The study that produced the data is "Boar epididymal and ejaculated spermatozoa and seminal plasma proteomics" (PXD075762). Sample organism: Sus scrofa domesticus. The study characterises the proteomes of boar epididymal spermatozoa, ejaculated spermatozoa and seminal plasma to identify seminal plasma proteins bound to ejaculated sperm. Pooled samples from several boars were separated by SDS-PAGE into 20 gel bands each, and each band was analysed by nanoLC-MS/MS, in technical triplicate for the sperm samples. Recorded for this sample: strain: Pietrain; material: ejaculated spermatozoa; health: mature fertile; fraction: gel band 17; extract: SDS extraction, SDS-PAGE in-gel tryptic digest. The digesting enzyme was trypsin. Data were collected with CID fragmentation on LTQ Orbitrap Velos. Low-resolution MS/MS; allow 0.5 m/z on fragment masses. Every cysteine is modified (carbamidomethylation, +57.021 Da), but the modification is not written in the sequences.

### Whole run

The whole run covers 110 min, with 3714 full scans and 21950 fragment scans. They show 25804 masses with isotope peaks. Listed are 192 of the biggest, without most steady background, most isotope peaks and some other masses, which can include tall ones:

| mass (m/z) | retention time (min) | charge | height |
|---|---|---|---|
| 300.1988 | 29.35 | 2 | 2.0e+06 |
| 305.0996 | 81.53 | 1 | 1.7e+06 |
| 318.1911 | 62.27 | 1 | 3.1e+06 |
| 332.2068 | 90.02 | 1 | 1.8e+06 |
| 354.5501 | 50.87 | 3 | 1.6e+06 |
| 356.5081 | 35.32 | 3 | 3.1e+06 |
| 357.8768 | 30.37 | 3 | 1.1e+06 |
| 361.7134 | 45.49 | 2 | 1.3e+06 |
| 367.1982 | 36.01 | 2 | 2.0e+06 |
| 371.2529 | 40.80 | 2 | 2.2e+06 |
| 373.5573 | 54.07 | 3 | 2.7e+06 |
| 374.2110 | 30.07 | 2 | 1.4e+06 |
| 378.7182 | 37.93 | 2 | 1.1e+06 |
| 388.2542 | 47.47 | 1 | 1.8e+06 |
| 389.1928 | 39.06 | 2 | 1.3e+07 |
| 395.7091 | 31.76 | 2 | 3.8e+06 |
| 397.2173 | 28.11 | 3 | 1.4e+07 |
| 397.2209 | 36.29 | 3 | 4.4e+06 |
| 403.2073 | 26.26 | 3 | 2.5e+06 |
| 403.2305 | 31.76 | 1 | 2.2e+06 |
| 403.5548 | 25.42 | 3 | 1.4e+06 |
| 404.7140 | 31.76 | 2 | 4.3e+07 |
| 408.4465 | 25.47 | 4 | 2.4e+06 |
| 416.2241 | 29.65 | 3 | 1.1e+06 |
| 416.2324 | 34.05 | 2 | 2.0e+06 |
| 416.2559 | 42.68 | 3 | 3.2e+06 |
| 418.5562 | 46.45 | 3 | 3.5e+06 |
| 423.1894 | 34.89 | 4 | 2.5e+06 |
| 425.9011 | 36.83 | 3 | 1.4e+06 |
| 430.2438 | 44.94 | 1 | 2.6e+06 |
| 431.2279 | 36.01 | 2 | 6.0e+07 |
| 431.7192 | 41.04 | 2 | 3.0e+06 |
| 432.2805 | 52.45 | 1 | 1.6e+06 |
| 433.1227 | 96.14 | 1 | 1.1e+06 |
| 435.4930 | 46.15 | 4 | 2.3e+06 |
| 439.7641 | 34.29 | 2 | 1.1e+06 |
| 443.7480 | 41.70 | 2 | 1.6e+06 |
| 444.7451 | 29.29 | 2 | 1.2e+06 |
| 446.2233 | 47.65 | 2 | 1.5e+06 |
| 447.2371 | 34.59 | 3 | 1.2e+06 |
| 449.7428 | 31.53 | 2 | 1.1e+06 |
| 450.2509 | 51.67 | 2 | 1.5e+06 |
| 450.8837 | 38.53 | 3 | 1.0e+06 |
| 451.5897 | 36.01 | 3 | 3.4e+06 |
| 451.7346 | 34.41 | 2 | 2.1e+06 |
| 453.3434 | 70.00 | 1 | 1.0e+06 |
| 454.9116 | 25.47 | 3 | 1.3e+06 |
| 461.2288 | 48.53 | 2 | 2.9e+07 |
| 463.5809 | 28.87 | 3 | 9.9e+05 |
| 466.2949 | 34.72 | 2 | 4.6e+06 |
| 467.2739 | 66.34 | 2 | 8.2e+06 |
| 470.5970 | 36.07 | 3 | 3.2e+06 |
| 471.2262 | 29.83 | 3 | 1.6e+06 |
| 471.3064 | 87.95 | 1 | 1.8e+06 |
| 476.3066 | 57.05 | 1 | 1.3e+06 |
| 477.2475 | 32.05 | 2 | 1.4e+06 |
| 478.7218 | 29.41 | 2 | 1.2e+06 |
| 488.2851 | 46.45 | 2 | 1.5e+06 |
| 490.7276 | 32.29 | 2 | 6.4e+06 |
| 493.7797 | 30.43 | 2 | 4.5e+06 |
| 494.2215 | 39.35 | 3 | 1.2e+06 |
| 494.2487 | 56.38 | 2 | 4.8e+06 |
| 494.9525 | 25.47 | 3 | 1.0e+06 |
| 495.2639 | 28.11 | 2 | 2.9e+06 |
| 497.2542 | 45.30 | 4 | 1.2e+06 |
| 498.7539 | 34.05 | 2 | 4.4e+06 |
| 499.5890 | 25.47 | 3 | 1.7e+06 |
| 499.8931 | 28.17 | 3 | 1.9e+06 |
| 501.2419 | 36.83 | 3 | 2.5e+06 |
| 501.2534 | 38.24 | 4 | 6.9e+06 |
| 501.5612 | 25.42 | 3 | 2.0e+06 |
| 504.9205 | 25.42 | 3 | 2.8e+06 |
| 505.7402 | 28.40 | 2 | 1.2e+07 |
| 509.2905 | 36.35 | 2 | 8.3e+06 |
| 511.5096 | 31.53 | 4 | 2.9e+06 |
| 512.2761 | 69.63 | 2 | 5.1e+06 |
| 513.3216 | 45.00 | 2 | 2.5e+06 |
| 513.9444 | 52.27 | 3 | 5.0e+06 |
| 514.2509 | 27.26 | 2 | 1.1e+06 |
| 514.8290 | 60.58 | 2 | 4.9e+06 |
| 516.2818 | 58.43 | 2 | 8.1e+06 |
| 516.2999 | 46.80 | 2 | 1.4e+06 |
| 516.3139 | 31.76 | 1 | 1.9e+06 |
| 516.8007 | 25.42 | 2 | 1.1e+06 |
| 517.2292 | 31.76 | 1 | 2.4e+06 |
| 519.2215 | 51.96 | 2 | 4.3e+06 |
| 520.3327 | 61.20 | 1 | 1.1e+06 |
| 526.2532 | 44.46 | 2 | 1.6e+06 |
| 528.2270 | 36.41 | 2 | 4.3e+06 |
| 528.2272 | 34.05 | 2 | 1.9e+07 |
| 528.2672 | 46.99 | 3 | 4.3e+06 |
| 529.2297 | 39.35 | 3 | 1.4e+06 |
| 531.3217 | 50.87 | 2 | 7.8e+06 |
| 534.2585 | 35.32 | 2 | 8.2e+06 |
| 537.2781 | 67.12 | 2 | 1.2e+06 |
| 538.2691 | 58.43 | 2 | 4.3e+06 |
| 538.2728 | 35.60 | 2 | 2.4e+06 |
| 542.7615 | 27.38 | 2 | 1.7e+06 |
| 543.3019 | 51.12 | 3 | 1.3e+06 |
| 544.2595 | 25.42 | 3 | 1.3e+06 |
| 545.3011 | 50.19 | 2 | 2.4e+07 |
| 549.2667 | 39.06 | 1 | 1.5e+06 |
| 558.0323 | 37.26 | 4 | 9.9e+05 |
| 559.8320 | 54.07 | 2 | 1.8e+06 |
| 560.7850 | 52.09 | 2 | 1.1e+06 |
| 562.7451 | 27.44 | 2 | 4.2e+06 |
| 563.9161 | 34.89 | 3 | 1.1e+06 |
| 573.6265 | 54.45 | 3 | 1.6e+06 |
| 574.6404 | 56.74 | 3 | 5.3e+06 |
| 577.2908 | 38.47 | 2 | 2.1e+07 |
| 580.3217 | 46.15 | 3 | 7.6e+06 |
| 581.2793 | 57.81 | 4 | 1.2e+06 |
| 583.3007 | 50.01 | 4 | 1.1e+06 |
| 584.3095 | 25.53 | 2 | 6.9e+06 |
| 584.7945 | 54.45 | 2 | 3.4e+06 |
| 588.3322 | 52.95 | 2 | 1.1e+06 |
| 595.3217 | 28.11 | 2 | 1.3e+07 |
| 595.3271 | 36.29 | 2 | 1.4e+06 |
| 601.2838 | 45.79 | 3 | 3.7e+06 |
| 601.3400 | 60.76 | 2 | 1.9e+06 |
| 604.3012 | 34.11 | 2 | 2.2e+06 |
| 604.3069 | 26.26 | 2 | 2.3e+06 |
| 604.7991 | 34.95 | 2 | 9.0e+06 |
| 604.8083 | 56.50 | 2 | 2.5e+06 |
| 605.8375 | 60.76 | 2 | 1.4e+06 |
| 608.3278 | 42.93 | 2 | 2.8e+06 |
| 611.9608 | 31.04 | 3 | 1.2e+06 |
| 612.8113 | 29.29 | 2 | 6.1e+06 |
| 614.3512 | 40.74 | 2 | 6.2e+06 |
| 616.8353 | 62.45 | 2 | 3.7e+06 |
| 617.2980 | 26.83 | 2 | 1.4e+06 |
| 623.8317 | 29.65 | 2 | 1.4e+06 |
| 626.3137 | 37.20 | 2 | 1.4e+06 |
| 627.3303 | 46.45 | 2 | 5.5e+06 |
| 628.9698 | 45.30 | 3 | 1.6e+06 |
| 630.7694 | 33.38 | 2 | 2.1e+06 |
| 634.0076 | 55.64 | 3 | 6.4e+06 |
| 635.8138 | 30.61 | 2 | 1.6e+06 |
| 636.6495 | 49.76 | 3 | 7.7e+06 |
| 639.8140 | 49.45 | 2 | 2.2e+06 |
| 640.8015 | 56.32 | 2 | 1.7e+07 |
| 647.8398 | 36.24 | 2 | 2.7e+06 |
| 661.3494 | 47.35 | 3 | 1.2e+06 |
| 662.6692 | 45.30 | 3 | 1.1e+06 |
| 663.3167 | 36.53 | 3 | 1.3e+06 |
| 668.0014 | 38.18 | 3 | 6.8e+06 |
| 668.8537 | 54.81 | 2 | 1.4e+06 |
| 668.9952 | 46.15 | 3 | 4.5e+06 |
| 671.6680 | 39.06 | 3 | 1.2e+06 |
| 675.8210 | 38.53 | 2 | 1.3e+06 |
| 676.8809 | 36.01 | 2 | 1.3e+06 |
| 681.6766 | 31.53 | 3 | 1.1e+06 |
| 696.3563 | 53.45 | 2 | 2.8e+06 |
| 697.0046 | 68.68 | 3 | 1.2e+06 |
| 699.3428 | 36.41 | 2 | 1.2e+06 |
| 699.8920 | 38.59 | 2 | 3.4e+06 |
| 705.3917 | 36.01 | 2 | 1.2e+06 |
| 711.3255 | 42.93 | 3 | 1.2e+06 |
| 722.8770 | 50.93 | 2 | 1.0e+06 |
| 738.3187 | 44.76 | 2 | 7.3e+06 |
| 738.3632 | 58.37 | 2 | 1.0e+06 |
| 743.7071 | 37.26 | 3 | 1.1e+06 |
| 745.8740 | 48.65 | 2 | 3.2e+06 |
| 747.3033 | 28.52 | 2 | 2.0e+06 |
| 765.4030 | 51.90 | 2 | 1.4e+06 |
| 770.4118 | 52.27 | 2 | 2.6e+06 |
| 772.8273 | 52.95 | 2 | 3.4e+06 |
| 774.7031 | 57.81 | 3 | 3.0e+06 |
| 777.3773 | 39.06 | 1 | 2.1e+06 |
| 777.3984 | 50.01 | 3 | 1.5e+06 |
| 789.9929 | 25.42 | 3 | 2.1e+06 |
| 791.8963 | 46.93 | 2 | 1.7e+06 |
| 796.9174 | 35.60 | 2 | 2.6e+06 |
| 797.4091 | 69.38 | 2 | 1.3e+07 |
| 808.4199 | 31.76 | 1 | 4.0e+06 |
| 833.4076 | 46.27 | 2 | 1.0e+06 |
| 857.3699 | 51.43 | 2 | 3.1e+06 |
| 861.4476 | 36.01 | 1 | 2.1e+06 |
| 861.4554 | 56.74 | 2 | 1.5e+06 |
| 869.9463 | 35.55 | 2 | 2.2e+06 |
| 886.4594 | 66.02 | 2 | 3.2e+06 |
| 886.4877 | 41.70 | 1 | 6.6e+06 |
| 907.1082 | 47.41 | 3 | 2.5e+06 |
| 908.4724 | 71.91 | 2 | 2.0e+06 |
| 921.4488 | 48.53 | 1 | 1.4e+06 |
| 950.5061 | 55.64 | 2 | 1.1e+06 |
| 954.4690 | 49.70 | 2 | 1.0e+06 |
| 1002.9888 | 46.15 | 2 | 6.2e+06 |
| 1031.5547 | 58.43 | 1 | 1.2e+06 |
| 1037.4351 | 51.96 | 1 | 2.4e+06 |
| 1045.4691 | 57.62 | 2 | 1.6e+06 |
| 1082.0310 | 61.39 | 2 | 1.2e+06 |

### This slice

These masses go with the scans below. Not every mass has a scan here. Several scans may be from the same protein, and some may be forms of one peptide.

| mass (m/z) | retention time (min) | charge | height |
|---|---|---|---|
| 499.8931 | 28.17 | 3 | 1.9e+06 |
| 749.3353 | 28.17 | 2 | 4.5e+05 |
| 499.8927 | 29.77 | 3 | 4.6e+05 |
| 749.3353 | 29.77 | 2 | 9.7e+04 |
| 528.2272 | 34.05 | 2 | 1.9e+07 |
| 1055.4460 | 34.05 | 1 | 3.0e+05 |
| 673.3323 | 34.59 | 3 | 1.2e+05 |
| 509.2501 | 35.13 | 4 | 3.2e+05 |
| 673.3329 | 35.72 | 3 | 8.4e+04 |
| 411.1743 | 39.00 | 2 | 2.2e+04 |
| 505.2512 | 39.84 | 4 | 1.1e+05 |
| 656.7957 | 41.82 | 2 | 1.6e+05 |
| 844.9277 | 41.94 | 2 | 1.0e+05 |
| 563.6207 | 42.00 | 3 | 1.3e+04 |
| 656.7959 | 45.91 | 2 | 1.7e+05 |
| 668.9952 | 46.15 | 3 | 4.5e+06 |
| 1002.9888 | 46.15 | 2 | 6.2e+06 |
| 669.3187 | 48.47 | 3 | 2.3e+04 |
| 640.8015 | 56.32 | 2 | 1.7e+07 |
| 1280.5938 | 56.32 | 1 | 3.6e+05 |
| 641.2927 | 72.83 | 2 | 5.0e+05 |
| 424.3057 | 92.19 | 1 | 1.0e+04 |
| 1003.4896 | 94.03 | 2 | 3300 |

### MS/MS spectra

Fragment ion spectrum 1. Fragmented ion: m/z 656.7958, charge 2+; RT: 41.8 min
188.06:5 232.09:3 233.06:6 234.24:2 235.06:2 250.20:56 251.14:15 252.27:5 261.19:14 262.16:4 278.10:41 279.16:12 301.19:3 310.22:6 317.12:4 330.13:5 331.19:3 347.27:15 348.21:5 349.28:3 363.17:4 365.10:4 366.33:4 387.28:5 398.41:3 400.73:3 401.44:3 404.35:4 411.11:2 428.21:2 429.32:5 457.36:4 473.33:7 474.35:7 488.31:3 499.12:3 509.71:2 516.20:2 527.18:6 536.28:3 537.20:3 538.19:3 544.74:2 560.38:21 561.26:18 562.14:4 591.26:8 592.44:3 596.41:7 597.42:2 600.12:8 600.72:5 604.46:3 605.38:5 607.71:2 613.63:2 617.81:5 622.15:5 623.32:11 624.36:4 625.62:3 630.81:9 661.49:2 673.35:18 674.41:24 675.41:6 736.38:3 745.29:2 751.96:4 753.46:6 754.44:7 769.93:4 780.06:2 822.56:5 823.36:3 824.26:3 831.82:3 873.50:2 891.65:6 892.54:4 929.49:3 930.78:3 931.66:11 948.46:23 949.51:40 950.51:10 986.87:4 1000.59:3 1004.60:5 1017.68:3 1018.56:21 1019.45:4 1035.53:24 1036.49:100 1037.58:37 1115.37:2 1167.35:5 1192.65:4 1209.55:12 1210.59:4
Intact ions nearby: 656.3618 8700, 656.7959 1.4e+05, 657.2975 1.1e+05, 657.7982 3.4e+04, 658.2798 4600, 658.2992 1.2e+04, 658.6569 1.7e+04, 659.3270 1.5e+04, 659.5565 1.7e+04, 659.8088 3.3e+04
Putative peptide: NYSGW(+31.99)ISYYK
Estimated probability: 90%
Fragment matches: y2 (310.22); y3 (473.33); y4 (560.38); y5 (673.35); y7 (948.46); y8 (1035.53); y9++ (600.12); b2 (278.10); b3 (365.10); b6 (753.46); y6-H2O (873.50); y8-NH3 (1018.56); b2-NH3 (261.19); b3-H2O (347.27); b5-H2O (622.15); b5-NH3 (623.32); b6-NH3 (736.38); a2 (250.20); b5-NH3 13C (624.36); y8-NH3 13C (1019.45)

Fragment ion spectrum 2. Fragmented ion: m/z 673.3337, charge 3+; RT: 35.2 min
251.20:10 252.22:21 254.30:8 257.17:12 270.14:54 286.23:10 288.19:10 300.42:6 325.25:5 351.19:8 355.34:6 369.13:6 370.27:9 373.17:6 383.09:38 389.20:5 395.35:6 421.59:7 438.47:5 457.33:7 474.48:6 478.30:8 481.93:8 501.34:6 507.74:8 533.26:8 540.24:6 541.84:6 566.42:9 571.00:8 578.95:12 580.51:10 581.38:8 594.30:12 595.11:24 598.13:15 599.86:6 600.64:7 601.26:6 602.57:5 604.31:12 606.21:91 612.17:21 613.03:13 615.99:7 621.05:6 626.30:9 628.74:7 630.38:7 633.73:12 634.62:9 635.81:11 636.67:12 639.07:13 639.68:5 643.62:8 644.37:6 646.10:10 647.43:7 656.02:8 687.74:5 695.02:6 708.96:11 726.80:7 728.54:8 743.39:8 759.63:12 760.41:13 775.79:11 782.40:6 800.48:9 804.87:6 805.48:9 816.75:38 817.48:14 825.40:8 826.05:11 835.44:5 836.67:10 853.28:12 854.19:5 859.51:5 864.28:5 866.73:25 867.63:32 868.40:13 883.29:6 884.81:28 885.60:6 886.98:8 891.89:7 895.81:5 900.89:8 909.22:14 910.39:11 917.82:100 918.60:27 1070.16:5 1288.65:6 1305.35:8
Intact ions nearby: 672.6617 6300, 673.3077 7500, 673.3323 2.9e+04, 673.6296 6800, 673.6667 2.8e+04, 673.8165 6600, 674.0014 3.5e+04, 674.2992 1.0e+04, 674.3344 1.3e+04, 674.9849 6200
Putative peptide: ALTTNCVW(+15.99)TIEM(+15.99)KPGHK
Estimated probability: 70%
Fragment matches: y5 (566.42); y8++ (478.30); y12++ (759.63); y13++ (816.75); y15++ (917.82); y15+++ (612.17); b3 (286.23); b5 (501.34); b7 (760.41); b8++ (481.93); b12++ (726.80); y7-NH3 (825.40); y15-H2O+++ (606.21); b4-H2O (369.13); b7-NH3 (743.39)

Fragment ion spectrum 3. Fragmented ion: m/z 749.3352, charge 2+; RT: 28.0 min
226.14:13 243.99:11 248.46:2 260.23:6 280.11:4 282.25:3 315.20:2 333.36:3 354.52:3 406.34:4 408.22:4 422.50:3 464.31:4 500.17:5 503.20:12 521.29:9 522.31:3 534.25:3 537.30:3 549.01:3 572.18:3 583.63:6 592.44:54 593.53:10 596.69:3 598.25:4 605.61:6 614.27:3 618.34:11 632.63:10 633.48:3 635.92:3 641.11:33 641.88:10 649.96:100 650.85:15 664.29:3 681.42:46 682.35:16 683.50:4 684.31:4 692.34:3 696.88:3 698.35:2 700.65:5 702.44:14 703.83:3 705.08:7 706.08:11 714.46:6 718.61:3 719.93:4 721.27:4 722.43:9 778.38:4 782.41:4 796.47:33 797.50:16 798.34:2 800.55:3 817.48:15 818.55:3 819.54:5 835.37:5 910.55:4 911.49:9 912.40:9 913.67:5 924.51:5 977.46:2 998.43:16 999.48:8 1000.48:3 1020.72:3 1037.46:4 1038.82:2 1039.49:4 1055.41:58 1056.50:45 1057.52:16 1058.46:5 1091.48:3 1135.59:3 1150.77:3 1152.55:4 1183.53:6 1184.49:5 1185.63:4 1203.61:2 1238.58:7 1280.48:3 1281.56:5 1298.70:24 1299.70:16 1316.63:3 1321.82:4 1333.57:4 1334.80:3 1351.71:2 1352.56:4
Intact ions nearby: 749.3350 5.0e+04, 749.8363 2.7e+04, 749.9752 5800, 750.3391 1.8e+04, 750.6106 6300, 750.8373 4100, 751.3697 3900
Putative peptide: AQN(+0.98)KGSDDCGGFLK
Estimated probability: 99%
Fragment matches: y2 (260.23); y4 (464.31); y5 (521.29); y6 (681.42); y7 (796.47); y8 (911.49); y9 (998.43); y10 (1055.41); y11++ (592.44); y12 (1298.70); y12++ (649.96); b3 (315.20); b7 (702.44); b8 (817.48); b9 (977.46); b11 (1091.48); b12 (1238.58); b13 (1351.71); y7-H2O (778.38); y10-H2O (1037.46); y12-H2O++ (641.11); b7-H2O (684.31); b13-H2O (1333.57); y5 13C (522.31); y6 13C (682.35); y7 13C (797.50); b8 13C (818.55); y9 13C (999.48); y10 13C (1056.50); y12 13C (1299.70)

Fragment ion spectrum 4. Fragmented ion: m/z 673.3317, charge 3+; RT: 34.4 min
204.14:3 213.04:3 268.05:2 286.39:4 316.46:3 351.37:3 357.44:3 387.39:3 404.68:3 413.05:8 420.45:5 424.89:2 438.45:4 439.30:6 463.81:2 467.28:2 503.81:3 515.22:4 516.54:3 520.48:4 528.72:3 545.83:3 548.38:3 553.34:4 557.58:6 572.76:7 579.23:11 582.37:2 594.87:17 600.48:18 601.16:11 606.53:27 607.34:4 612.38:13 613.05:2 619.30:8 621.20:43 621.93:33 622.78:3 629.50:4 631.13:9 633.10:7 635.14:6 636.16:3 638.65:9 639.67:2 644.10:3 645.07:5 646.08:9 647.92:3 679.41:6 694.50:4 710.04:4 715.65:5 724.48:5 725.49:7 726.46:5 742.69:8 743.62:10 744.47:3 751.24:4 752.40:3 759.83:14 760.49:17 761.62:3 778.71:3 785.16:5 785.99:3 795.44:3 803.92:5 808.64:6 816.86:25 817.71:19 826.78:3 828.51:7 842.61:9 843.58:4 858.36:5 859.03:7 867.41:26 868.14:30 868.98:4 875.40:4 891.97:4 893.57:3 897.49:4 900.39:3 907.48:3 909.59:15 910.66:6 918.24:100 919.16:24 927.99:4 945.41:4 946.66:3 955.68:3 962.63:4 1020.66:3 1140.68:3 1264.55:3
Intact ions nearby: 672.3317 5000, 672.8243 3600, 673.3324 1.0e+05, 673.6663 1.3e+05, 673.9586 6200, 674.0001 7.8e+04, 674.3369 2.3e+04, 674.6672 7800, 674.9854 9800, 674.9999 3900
Putative peptide: ALTTNCVW(+15.99)TIEM(+15.99)KPGHK
Estimated probability: 60%
Next best: ALTTNCVW(+15.99)TIEMKP(+15.99)GHK, 5%
Too few site-determining ions to place the modification firmly.
Fragment matches (best match): y7 (842.61); y11++ (679.41); y12++ (759.83); y13++ (816.86); y14++ (867.41); y15+++ (612.38); b7 (760.49); b15++ (868.14); y10-H2O++ or y10-NH3++ (621.20); b7 13C (761.62); y7 13C (843.58)

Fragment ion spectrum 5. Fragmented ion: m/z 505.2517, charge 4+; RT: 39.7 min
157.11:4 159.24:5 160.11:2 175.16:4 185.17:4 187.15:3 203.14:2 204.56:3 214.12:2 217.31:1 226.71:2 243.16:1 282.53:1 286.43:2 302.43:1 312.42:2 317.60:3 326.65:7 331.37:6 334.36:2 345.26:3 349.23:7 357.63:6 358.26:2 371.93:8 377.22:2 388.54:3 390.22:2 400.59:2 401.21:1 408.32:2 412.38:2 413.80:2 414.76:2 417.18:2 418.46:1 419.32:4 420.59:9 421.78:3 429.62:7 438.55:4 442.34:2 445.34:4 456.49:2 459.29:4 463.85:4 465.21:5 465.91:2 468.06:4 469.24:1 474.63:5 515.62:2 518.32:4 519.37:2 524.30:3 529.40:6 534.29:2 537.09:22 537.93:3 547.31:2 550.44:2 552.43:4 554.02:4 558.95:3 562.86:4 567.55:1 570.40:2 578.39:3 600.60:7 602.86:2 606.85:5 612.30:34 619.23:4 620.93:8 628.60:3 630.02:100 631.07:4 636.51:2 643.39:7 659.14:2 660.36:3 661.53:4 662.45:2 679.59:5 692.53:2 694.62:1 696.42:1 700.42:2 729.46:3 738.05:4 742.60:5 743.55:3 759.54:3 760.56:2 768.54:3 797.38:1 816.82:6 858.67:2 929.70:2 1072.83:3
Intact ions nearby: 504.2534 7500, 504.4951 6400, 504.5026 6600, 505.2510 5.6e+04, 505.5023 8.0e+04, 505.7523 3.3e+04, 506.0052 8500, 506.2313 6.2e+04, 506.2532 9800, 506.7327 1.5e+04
Putative peptide: ALTTNCVWTIEM(+15.99)KP(+15.99)GHK
Estimated probability: 60%
Next best: ALTTNCVWTIEM(+15.99)KPGH(+15.99)K, 5%; ALTTNCVWTIEMKP(+15.99)GH(+15.99)K, 5%
Too few site-determining ions to place the modification firmly.
Fragment matches (best match): y6 (729.46); y9++ (537.09); y10++ (630.02); y10+++ (420.59); y12++ (759.54); y15+++ (612.30); b2 (185.17); y10-H2O++ (620.93); b7-H2O++ (371.93); a2 (157.11); imm W (159.24)

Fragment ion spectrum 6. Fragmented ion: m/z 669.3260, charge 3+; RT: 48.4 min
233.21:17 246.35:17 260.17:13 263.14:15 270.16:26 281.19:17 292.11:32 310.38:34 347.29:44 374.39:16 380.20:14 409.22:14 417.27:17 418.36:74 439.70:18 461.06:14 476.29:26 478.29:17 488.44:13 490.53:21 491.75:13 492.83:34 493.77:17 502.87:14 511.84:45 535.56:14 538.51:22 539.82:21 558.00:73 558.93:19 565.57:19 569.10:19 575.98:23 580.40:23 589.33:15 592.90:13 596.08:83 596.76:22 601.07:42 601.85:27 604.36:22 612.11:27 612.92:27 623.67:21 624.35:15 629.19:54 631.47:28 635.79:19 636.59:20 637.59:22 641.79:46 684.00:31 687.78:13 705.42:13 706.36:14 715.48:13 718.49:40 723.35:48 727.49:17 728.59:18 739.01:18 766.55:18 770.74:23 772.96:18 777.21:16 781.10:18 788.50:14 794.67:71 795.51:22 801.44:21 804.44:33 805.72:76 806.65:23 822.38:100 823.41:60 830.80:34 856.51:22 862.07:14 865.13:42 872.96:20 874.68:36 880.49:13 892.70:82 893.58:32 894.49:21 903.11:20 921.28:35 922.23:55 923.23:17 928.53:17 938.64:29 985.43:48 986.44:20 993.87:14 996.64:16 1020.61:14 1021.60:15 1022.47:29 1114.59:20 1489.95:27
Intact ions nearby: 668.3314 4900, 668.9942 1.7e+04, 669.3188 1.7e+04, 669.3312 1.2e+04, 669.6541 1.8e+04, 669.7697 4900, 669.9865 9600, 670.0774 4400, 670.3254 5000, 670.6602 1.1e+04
Putative peptide: VCGGTTFVYQSSSNVATVK with an M+1 precursor
Estimated probability: 85%
Next best: VCGGTTFVYQ(+0.98)SSSNVATVK, 5%
Either deamidation, or the instrument picked a heavier isotope.
Fragment matches (best match): y2 (246.35); y3 (347.29); y4 (418.36); y6 (631.47); y7 (718.49); y10 (1020.61); y12++ (641.79); y13++ (715.48); b2 (260.17); b7 (723.35); b8 (822.38); b9 (985.43); b11++ (601.07); b13++ (687.78); b15++ (794.67); b17++ (880.49); y8-NH3 (788.50); b8-H2O (804.44); b18-H2O++ (921.28); b8 13C (823.41); b9 13C (986.44)

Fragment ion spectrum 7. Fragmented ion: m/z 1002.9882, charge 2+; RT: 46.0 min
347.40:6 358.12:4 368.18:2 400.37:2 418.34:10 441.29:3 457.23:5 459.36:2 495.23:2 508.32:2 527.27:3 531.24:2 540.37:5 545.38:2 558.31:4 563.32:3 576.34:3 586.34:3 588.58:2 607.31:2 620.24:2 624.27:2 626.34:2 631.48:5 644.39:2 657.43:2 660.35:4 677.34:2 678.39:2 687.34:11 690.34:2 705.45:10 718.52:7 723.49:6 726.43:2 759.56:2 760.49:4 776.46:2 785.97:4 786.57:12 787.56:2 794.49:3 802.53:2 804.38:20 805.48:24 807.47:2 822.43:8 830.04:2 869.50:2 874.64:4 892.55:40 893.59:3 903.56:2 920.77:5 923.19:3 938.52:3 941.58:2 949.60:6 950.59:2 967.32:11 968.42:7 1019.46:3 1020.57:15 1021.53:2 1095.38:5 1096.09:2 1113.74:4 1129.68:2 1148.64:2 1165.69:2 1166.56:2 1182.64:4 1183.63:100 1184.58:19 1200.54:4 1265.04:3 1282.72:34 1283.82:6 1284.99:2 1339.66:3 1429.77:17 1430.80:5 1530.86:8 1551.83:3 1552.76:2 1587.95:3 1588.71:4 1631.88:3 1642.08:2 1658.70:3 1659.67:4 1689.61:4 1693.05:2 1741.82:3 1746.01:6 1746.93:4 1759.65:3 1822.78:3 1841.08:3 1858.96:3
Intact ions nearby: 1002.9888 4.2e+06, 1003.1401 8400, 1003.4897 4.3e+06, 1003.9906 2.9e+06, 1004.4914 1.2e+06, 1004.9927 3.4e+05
Putative peptide: VCGGTTFVYQSSSNVATVK
Estimated probability: 99%
Fragment matches: y3 (347.40); y4 (418.34); y6 (631.48); y7 (718.52); y8 (805.48); y9 (892.55); y10 (1020.57); y11 (1183.63); y12 (1282.72); y13 (1429.77); y14 (1530.86); y15 (1631.88); y17 (1746.01); b6 (576.34); b7 (723.49); b8 (822.43); b11 (1200.54); b18 (1858.96); y4-H2O (400.37); y11-H2O (1165.69); b5-H2O (457.23); b6-H2O (558.31); b7-H2O (705.45); b8-H2O (804.38); b11-H2O (1182.64); b17-H2O (1741.82); a8 (794.49); y9 13C (893.59); y10 13C (1021.53); y11 13C (1184.58); y12 13C (1283.82); y13 13C (1430.80); y17 13C (1746.93)

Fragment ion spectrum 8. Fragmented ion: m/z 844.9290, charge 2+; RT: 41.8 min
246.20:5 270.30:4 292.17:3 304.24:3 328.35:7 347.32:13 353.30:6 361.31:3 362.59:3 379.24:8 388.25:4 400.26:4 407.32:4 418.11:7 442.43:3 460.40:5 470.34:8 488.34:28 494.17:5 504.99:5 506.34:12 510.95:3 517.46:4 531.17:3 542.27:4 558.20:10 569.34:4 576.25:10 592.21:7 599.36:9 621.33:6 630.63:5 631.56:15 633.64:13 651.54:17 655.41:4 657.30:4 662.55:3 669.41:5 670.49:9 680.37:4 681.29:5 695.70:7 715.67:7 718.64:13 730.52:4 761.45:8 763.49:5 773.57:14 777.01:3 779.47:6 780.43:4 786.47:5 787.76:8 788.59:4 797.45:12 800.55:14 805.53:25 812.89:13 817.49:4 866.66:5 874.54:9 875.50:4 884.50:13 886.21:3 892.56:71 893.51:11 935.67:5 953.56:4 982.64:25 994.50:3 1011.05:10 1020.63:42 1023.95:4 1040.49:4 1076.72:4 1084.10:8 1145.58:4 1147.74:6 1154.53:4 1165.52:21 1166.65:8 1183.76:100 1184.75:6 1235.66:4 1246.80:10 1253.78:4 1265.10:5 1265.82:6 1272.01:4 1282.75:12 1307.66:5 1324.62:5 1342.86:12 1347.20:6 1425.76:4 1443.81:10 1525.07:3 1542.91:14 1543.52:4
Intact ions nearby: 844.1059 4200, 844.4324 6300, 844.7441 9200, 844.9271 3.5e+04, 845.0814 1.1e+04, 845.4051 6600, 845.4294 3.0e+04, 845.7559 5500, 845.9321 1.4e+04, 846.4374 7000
Relative to scan 7, the neutral mass is about 316.12 Da lighter. Shared peaks include that scan's y3, y6, y7, y8, y9, y10, y11 and y12. Moved by the same mass: that scan's b7 to 407.32 (b4 here), b8 to 506.34 (b5 here), b11 to 884.50 (b8 here), b18 to 1542.91 (b15 here).
Putative peptide: GTTFVYQSSSNVATVK
Estimated probability: 99%
Fragment matches: y2 (246.20); y3 (347.32); y5 (517.46); y6 (631.56); y7 (718.64); y8 (805.53); y9 (892.56); y10 (1020.63); y10++ (510.95); y11 (1183.76); y12 (1282.75); b4 (407.32); b5 (506.34); b6 (669.41); b7 (797.45); b8 (884.50); b13 (1342.86); b14 (1443.81); b15 (1542.91); y4-H2O (400.26); y9-H2O (874.54); y12-NH3 (1265.82); b5-H2O (488.34); b6-H2O (651.54); b7-H2O (779.47); b9-H2O (953.56); b10-H2O (1040.49); b11-H2O (1154.53); b13-H2O (1324.62); b14-H2O (1425.76); a4 (379.24); y9 13C (893.51); y11 13C (1184.75)

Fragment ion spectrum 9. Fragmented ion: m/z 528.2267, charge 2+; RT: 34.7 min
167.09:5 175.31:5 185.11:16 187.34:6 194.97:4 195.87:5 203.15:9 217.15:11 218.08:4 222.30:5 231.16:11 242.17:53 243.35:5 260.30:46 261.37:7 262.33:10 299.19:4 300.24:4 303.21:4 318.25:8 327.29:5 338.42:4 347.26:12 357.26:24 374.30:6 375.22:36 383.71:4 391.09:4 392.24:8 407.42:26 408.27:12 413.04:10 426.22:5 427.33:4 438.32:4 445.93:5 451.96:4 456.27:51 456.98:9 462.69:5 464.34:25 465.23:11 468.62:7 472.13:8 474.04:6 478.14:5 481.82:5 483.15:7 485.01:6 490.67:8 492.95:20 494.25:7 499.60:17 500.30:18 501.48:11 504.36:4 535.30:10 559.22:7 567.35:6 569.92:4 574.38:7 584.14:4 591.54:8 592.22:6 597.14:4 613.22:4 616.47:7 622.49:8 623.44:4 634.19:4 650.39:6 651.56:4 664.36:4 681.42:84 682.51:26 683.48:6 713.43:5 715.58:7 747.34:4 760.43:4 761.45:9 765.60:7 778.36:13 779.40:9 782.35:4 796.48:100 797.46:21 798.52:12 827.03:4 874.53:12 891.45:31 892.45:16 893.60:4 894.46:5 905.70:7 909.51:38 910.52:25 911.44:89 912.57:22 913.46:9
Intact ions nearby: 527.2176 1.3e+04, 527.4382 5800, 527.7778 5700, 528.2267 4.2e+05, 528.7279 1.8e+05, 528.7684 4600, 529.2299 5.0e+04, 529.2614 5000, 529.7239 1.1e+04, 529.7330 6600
Against scan 3, the neutral mass is about 442.22 Da lighter. The peaks in common include scan 3's y2, y4, y6, y7 and y8. Moved by the same mass: that scan's b8 to 375.22 (b4 here), b9 to 535.30 (b5 here), b13 to 909.51 (b9 here).
Putative peptide: GSDDCGGFLK
Estimated probability: 99%
Fragment matches: y2 (260.30); y3 (407.42); y4 (464.34); y6 (681.42); y7 (796.48); y8 (911.44); y8++ (456.27); b4 (375.22); b5 (535.30); b6 (592.22); b9 (909.51); y5-NH3 (504.36); y8-NH3 (894.46); b3-H2O (242.17); b4-H2O (357.26); b8-H2O (778.36); b9-H2O (891.45); a4 (347.26); y4 13C (465.23); y6 13C (682.51); y7 13C (797.46); b9-H2O 13C (892.45); b9 13C (910.52); y8 13C (912.57)

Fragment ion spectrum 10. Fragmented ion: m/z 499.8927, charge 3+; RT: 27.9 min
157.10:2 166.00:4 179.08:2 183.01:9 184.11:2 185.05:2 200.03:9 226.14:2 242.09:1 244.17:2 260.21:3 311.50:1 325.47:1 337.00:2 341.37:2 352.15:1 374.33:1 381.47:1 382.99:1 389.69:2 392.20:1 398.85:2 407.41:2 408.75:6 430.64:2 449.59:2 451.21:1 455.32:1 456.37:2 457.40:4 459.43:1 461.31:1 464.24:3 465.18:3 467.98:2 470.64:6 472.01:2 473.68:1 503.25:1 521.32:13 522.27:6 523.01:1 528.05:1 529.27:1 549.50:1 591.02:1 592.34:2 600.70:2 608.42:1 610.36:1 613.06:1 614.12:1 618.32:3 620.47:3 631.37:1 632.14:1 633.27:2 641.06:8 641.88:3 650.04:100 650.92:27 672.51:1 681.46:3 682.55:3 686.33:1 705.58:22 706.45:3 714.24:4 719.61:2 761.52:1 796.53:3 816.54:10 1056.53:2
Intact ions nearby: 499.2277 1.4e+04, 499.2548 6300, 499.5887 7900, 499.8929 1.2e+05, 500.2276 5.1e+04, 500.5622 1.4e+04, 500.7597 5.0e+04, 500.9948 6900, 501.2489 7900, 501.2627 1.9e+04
Same neutral mass as scan 3, at another charge and at about the same time. The peaks in common include scan 3's y2, y4, y5, y6, y7 and y12++.
Putative peptide: AQN(+0.98)KGSDDCGGFLK
Estimated probability: 95%
Fragment matches: y2 (260.21); y4 (464.24); y5 (521.32); y6 (681.46); y7 (796.53); y8++ (456.37); y12++ (650.04); b2 (200.03); b2-NH3 (183.01); y5 13C (522.27)

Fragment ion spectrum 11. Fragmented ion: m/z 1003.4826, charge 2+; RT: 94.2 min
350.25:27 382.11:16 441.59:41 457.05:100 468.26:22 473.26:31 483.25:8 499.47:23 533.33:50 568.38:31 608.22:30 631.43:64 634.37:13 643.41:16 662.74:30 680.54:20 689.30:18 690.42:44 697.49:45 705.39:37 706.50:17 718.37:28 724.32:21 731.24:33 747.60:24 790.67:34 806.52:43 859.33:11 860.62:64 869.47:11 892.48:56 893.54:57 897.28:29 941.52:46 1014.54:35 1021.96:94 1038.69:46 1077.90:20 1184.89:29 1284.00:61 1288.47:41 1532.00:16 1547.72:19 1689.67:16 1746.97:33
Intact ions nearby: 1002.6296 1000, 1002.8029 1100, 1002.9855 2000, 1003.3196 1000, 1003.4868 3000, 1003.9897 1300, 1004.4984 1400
Compared with scan 7, the neutral mass is about 0.99 Da heavier. Shared peaks include scan 7's y6, y7 and y9.
Putative peptide: VCGGTTFVYQ(+0.98)SSSNVATVK
Estimated probability: 65%
Next best: VCGGTTFVYQSSSN(+0.98)VATVK, 25%
Too few site-determining ions to place the modification firmly.
Fragment matches (best match): y6 (631.43); y7 (718.37); y9 (892.48); y10 (1021.96); y11 (1184.89); y12 (1284.00); y14 (1532.00); y16 (1689.67); y17 (1746.97); b12 (1288.47); y5-H2O (499.47); b7-H2O (705.39); b7-H2O 13C (706.50)

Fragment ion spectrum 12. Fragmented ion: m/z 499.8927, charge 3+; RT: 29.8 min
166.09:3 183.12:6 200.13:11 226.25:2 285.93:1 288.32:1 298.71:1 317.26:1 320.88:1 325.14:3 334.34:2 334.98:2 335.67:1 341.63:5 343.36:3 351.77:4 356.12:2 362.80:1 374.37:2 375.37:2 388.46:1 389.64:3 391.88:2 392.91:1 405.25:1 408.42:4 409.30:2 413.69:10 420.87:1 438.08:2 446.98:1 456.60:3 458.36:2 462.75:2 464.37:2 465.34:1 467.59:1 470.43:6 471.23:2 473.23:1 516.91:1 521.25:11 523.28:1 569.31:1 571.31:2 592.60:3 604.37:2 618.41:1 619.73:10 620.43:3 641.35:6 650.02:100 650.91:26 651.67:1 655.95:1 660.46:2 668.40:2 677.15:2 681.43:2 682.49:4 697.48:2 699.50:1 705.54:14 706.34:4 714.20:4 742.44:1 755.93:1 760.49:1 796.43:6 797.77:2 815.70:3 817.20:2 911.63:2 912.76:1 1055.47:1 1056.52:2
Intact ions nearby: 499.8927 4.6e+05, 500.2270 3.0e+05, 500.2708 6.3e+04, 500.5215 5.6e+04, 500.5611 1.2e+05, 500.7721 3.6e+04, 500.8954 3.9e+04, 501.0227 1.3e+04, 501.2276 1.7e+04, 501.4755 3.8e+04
The same precursor as scan 10, but 2 min later. The peaks in common include scan 10's b2, y5, y6, y7 and y12++.
Putative peptide: AQN(+0.98)KGSDDCGGFLK
Estimated probability: 90%
Fragment matches: y5 (521.25); y6 (681.43); y7 (796.43); y11++ (592.60); y12++ (650.02); b2 (200.13); b7++ (351.77); b12++ (619.73); b2-NH3 (183.12)

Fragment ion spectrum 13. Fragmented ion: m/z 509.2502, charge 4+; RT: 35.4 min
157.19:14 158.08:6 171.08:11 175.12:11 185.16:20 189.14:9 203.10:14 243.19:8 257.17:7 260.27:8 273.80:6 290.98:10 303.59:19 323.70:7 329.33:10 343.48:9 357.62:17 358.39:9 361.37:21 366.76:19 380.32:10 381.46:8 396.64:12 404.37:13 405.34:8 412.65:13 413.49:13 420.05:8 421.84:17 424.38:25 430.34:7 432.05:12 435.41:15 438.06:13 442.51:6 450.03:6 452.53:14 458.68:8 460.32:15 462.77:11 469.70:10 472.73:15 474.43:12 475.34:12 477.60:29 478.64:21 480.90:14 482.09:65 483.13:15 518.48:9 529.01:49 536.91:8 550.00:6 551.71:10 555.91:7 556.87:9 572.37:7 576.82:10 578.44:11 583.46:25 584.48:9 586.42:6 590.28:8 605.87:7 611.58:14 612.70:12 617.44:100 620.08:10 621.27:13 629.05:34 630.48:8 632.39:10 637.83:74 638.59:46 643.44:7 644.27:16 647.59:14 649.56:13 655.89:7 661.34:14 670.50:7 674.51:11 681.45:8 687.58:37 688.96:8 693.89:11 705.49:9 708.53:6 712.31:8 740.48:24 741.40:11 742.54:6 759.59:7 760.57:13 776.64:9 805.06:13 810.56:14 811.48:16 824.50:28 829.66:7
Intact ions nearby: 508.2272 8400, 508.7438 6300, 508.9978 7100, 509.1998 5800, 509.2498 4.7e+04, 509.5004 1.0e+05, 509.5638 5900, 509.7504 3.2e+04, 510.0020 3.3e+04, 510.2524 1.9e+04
Putative peptide: ALTTNCVW(+31.99)TIEM(+15.99)KPGHK
Estimated probability: 80%
Next best: ALTTNCVW(+31.99)TIEMKP(+15.99)GHK, 5%
Too few site-determining ions to place the modification firmly.
Fragment matches (best match): y9++ (529.01); y10++ (637.83); y11++ (687.58); y15+++ (617.44); b2 (185.16); y10-H2O++ (629.05); b6 or b11++ (661.34); y13++ or y7-H2O (824.50)

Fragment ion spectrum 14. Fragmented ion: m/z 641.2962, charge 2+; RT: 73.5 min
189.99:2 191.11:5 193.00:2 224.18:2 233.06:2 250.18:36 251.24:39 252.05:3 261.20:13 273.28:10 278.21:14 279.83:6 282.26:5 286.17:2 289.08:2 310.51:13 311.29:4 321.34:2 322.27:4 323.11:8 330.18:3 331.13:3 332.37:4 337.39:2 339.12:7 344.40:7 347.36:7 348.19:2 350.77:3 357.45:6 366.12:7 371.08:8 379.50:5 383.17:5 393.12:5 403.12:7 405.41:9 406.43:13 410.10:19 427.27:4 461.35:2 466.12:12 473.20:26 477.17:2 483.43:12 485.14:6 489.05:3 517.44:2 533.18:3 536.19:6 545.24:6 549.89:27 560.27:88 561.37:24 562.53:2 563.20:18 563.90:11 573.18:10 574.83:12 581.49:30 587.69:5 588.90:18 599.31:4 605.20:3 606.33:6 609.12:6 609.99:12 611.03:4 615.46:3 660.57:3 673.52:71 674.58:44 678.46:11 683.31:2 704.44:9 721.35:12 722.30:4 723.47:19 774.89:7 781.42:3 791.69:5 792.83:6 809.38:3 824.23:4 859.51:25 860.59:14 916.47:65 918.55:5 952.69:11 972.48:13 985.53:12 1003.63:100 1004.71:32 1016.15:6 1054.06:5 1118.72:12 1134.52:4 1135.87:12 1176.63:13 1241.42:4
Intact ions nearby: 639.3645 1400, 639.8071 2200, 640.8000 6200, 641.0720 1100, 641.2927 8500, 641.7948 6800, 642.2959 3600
Relative to scan 1, this peptide measures about 31.00 Da lighter. Recurring here: that scan's y3, y4 and y5.
Putative peptide: N(+0.98)YSGWISYYK
Estimated probability: 80%
Fragment matches: y3 (473.20); y4 (560.27); y5 (673.52); y6 (859.51); y7 (916.47); y8 (1003.63); b3 (366.12); b7 (809.38); b8 (972.48); y8-H2O (985.53); b2-H2O (261.20); b6-H2O (704.44); a2 (251.24); a7 (781.42); y4 13C (561.37); y6 13C (860.59); y8 13C (1004.71)

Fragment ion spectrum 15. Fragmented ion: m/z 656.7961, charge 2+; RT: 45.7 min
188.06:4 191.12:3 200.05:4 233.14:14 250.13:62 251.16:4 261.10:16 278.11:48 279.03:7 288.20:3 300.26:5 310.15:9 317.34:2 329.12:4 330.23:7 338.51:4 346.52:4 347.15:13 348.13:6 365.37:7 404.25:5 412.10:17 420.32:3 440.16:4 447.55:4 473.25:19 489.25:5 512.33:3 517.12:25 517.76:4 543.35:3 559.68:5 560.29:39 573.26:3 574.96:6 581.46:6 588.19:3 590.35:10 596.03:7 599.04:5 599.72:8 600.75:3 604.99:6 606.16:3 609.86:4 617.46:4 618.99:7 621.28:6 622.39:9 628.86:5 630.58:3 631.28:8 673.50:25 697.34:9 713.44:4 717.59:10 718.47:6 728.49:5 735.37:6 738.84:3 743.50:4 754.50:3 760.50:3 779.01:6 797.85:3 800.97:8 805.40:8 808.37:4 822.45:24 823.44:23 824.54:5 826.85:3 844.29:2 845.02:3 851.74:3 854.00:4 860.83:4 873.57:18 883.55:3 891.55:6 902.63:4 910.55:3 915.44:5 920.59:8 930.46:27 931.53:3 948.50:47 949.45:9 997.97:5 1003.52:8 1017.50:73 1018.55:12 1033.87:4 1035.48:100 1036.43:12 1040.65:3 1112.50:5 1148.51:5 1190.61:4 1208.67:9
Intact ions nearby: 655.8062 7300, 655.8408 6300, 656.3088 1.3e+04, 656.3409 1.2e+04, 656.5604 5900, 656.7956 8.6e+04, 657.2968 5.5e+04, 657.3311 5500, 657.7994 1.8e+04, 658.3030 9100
The same precursor as scan 1, but 4 min later. Recurring here: scan 1's b2, y2, y3, y4, y5, y7 and y8.
Putative peptide: NYSGW(+31.99)ISYYK
Estimated probability: 90%
Fragment matches: y2 (310.15); y3 (473.25); y4 (560.29); y5 (673.50); y7 (948.50); y8 (1035.48); b2 (278.11); b8 (1003.52); y4-NH3 (543.35); y7-H2O (930.46); y8-H2O (1017.50); b2-NH3 (261.10); b3-H2O (347.15); b4-H2O (404.25); b6-H2O (735.37); b7-H2O (822.45); b9-H2O (1148.51); a2 (250.13); y7-H2O 13C (931.53); y7 13C (949.45); y8-H2O 13C (1018.55); y8 13C (1036.43)

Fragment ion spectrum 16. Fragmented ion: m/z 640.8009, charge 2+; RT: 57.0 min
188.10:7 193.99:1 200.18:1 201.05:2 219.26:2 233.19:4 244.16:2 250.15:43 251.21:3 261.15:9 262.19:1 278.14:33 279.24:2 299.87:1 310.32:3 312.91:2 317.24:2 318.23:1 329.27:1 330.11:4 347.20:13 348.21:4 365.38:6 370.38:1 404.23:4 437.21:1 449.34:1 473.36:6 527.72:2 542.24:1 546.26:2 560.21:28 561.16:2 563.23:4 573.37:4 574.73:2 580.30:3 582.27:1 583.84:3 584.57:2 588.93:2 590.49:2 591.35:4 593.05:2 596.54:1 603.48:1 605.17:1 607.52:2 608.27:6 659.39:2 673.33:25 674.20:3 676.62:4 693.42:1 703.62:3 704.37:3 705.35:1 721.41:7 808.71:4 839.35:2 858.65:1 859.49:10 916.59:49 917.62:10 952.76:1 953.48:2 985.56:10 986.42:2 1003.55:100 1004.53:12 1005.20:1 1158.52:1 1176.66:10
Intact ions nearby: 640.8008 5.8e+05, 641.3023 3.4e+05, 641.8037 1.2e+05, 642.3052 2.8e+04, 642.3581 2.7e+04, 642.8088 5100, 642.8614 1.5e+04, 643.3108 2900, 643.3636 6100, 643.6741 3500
Compared with scan 1, this peptide measures about 31.99 Da lighter. The peaks in common include that scan's b2, b3, y2, y3, y4 and y5. Moved by the same mass, divided by the ion's charge: scan 1's b6 to 721.41, y7 to 916.59, y8 to 1003.55, y9++ to 583.84.
Putative peptide: NYSGWISYYK
Estimated probability: 99%
Fragment matches: y2 (310.32); y3 (473.36); y4 (560.21); y5 (673.33); y6 (859.49); y7 (916.59); y8 (1003.55); y9++ (583.84); b2 (278.14); b3 (365.38); b5 (608.27); b6 (721.41); y8-H2O (985.56); b2-NH3 (261.15); b3-H2O (347.20); b4-H2O (404.23); b5-H2O (590.49); b5-NH3 (591.35); a2 (250.15); a5 (580.30); y4 13C (561.16); y5 13C (674.20); y7 13C (917.62); y8-H2O 13C (986.42); y8 13C (1004.53)

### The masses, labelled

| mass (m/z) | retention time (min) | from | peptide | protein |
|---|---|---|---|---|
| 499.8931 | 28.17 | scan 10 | AQN(+0.98)KGSDDCGGFLK | Carbohydrate-binding protein AQN-3 (P24020) (or a close relative) |
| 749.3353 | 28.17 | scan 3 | AQN(+0.98)KGSDDCGGFLK | Carbohydrate-binding protein AQN-3 (P24020) (or a close relative) |
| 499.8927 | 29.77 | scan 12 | AQN(+0.98)KGSDDCGGFLK | Carbohydrate-binding protein AQN-3 (P24020) (or a close relative) |
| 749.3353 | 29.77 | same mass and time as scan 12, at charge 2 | AQN(+0.98)KGSDDCGGFLK | Carbohydrate-binding protein AQN-3 (P24020) (or a close relative) |
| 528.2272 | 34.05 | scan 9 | GSDDCGGFLK | Carbohydrate-binding protein AQN-3 (P24020) (or a close relative) |
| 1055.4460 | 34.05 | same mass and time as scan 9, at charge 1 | GSDDCGGFLK | Carbohydrate-binding protein AQN-3 (P24020) (or a close relative) |
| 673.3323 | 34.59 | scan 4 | ALTTNCVW(+15.99)TIEM(+15.99)KPGHK (uncertain) | Carbohydrate-binding protein AQN-3 (P24020) (or a close relative), if the peptide is right |
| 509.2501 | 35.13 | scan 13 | ALTTNCVW(+31.99)TIEM(+15.99)KPGHK (site uncertain) | Carbohydrate-binding protein AQN-3 (P24020) (or a close relative) |
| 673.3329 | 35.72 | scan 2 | ALTTNCVW(+15.99)TIEM(+15.99)KPGHK (uncertain) | Carbohydrate-binding protein AQN-3 (P24020) (or a close relative), if the peptide is right |
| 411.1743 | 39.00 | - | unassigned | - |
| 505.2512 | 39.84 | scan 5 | ALTTNCVWTIEM(+15.99)KP(+15.99)GHK (uncertain) | Carbohydrate-binding protein AQN-3 (P24020) (or a close relative), if the peptide is right |
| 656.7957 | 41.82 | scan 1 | NYSGW(+31.99)ISYYK | Carbohydrate-binding protein AQN-3 (P24020) (or a close relative) |
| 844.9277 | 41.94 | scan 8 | GTTFVYQSSSNVATVK | a variant or close relative of Carbohydrate-binding protein AQN-3 (P24020) |
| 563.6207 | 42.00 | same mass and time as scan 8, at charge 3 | GTTFVYQSSSNVATVK | a variant or close relative of Carbohydrate-binding protein AQN-3 (P24020) |
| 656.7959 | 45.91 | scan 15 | NYSGW(+31.99)ISYYK | Carbohydrate-binding protein AQN-3 (P24020) (or a close relative) |
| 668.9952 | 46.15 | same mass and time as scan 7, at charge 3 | VCGGTTFVYQSSSNVATVK | a variant or close relative of Carbohydrate-binding protein AQN-3 (P24020) |
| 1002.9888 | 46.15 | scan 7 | VCGGTTFVYQSSSNVATVK | a variant or close relative of Carbohydrate-binding protein AQN-3 (P24020) |
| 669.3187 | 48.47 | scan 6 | VCGGTTFVYQSSSNVATVK with an M+1 precursor | a variant or close relative of Carbohydrate-binding protein AQN-3 (P24020) |
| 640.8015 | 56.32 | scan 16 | NYSGWISYYK | Carbohydrate-binding protein AQN-3 (P24020) (or a close relative) |
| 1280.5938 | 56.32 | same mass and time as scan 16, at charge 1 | NYSGWISYYK | Carbohydrate-binding protein AQN-3 (P24020) (or a close relative) |
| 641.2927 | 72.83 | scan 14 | N(+0.98)YSGWISYYK (uncertain) | Carbohydrate-binding protein AQN-3 (P24020) (or a close relative), if the peptide is right |
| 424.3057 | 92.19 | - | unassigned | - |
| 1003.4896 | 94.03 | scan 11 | VCGGTTFVYQ(+0.98)SSSNVATVK (site uncertain) | a variant or close relative of Carbohydrate-binding protein AQN-3 (P24020) |

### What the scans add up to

- Scans 1, 3, 6, 7, 8, 9, 10, 11, 12, 13, 15 and 16: 6 peptides of Carbohydrate-binding protein AQN-3 (P24020) or of its close relatives. Scans 2, 4, 5 and 14 may belong here too.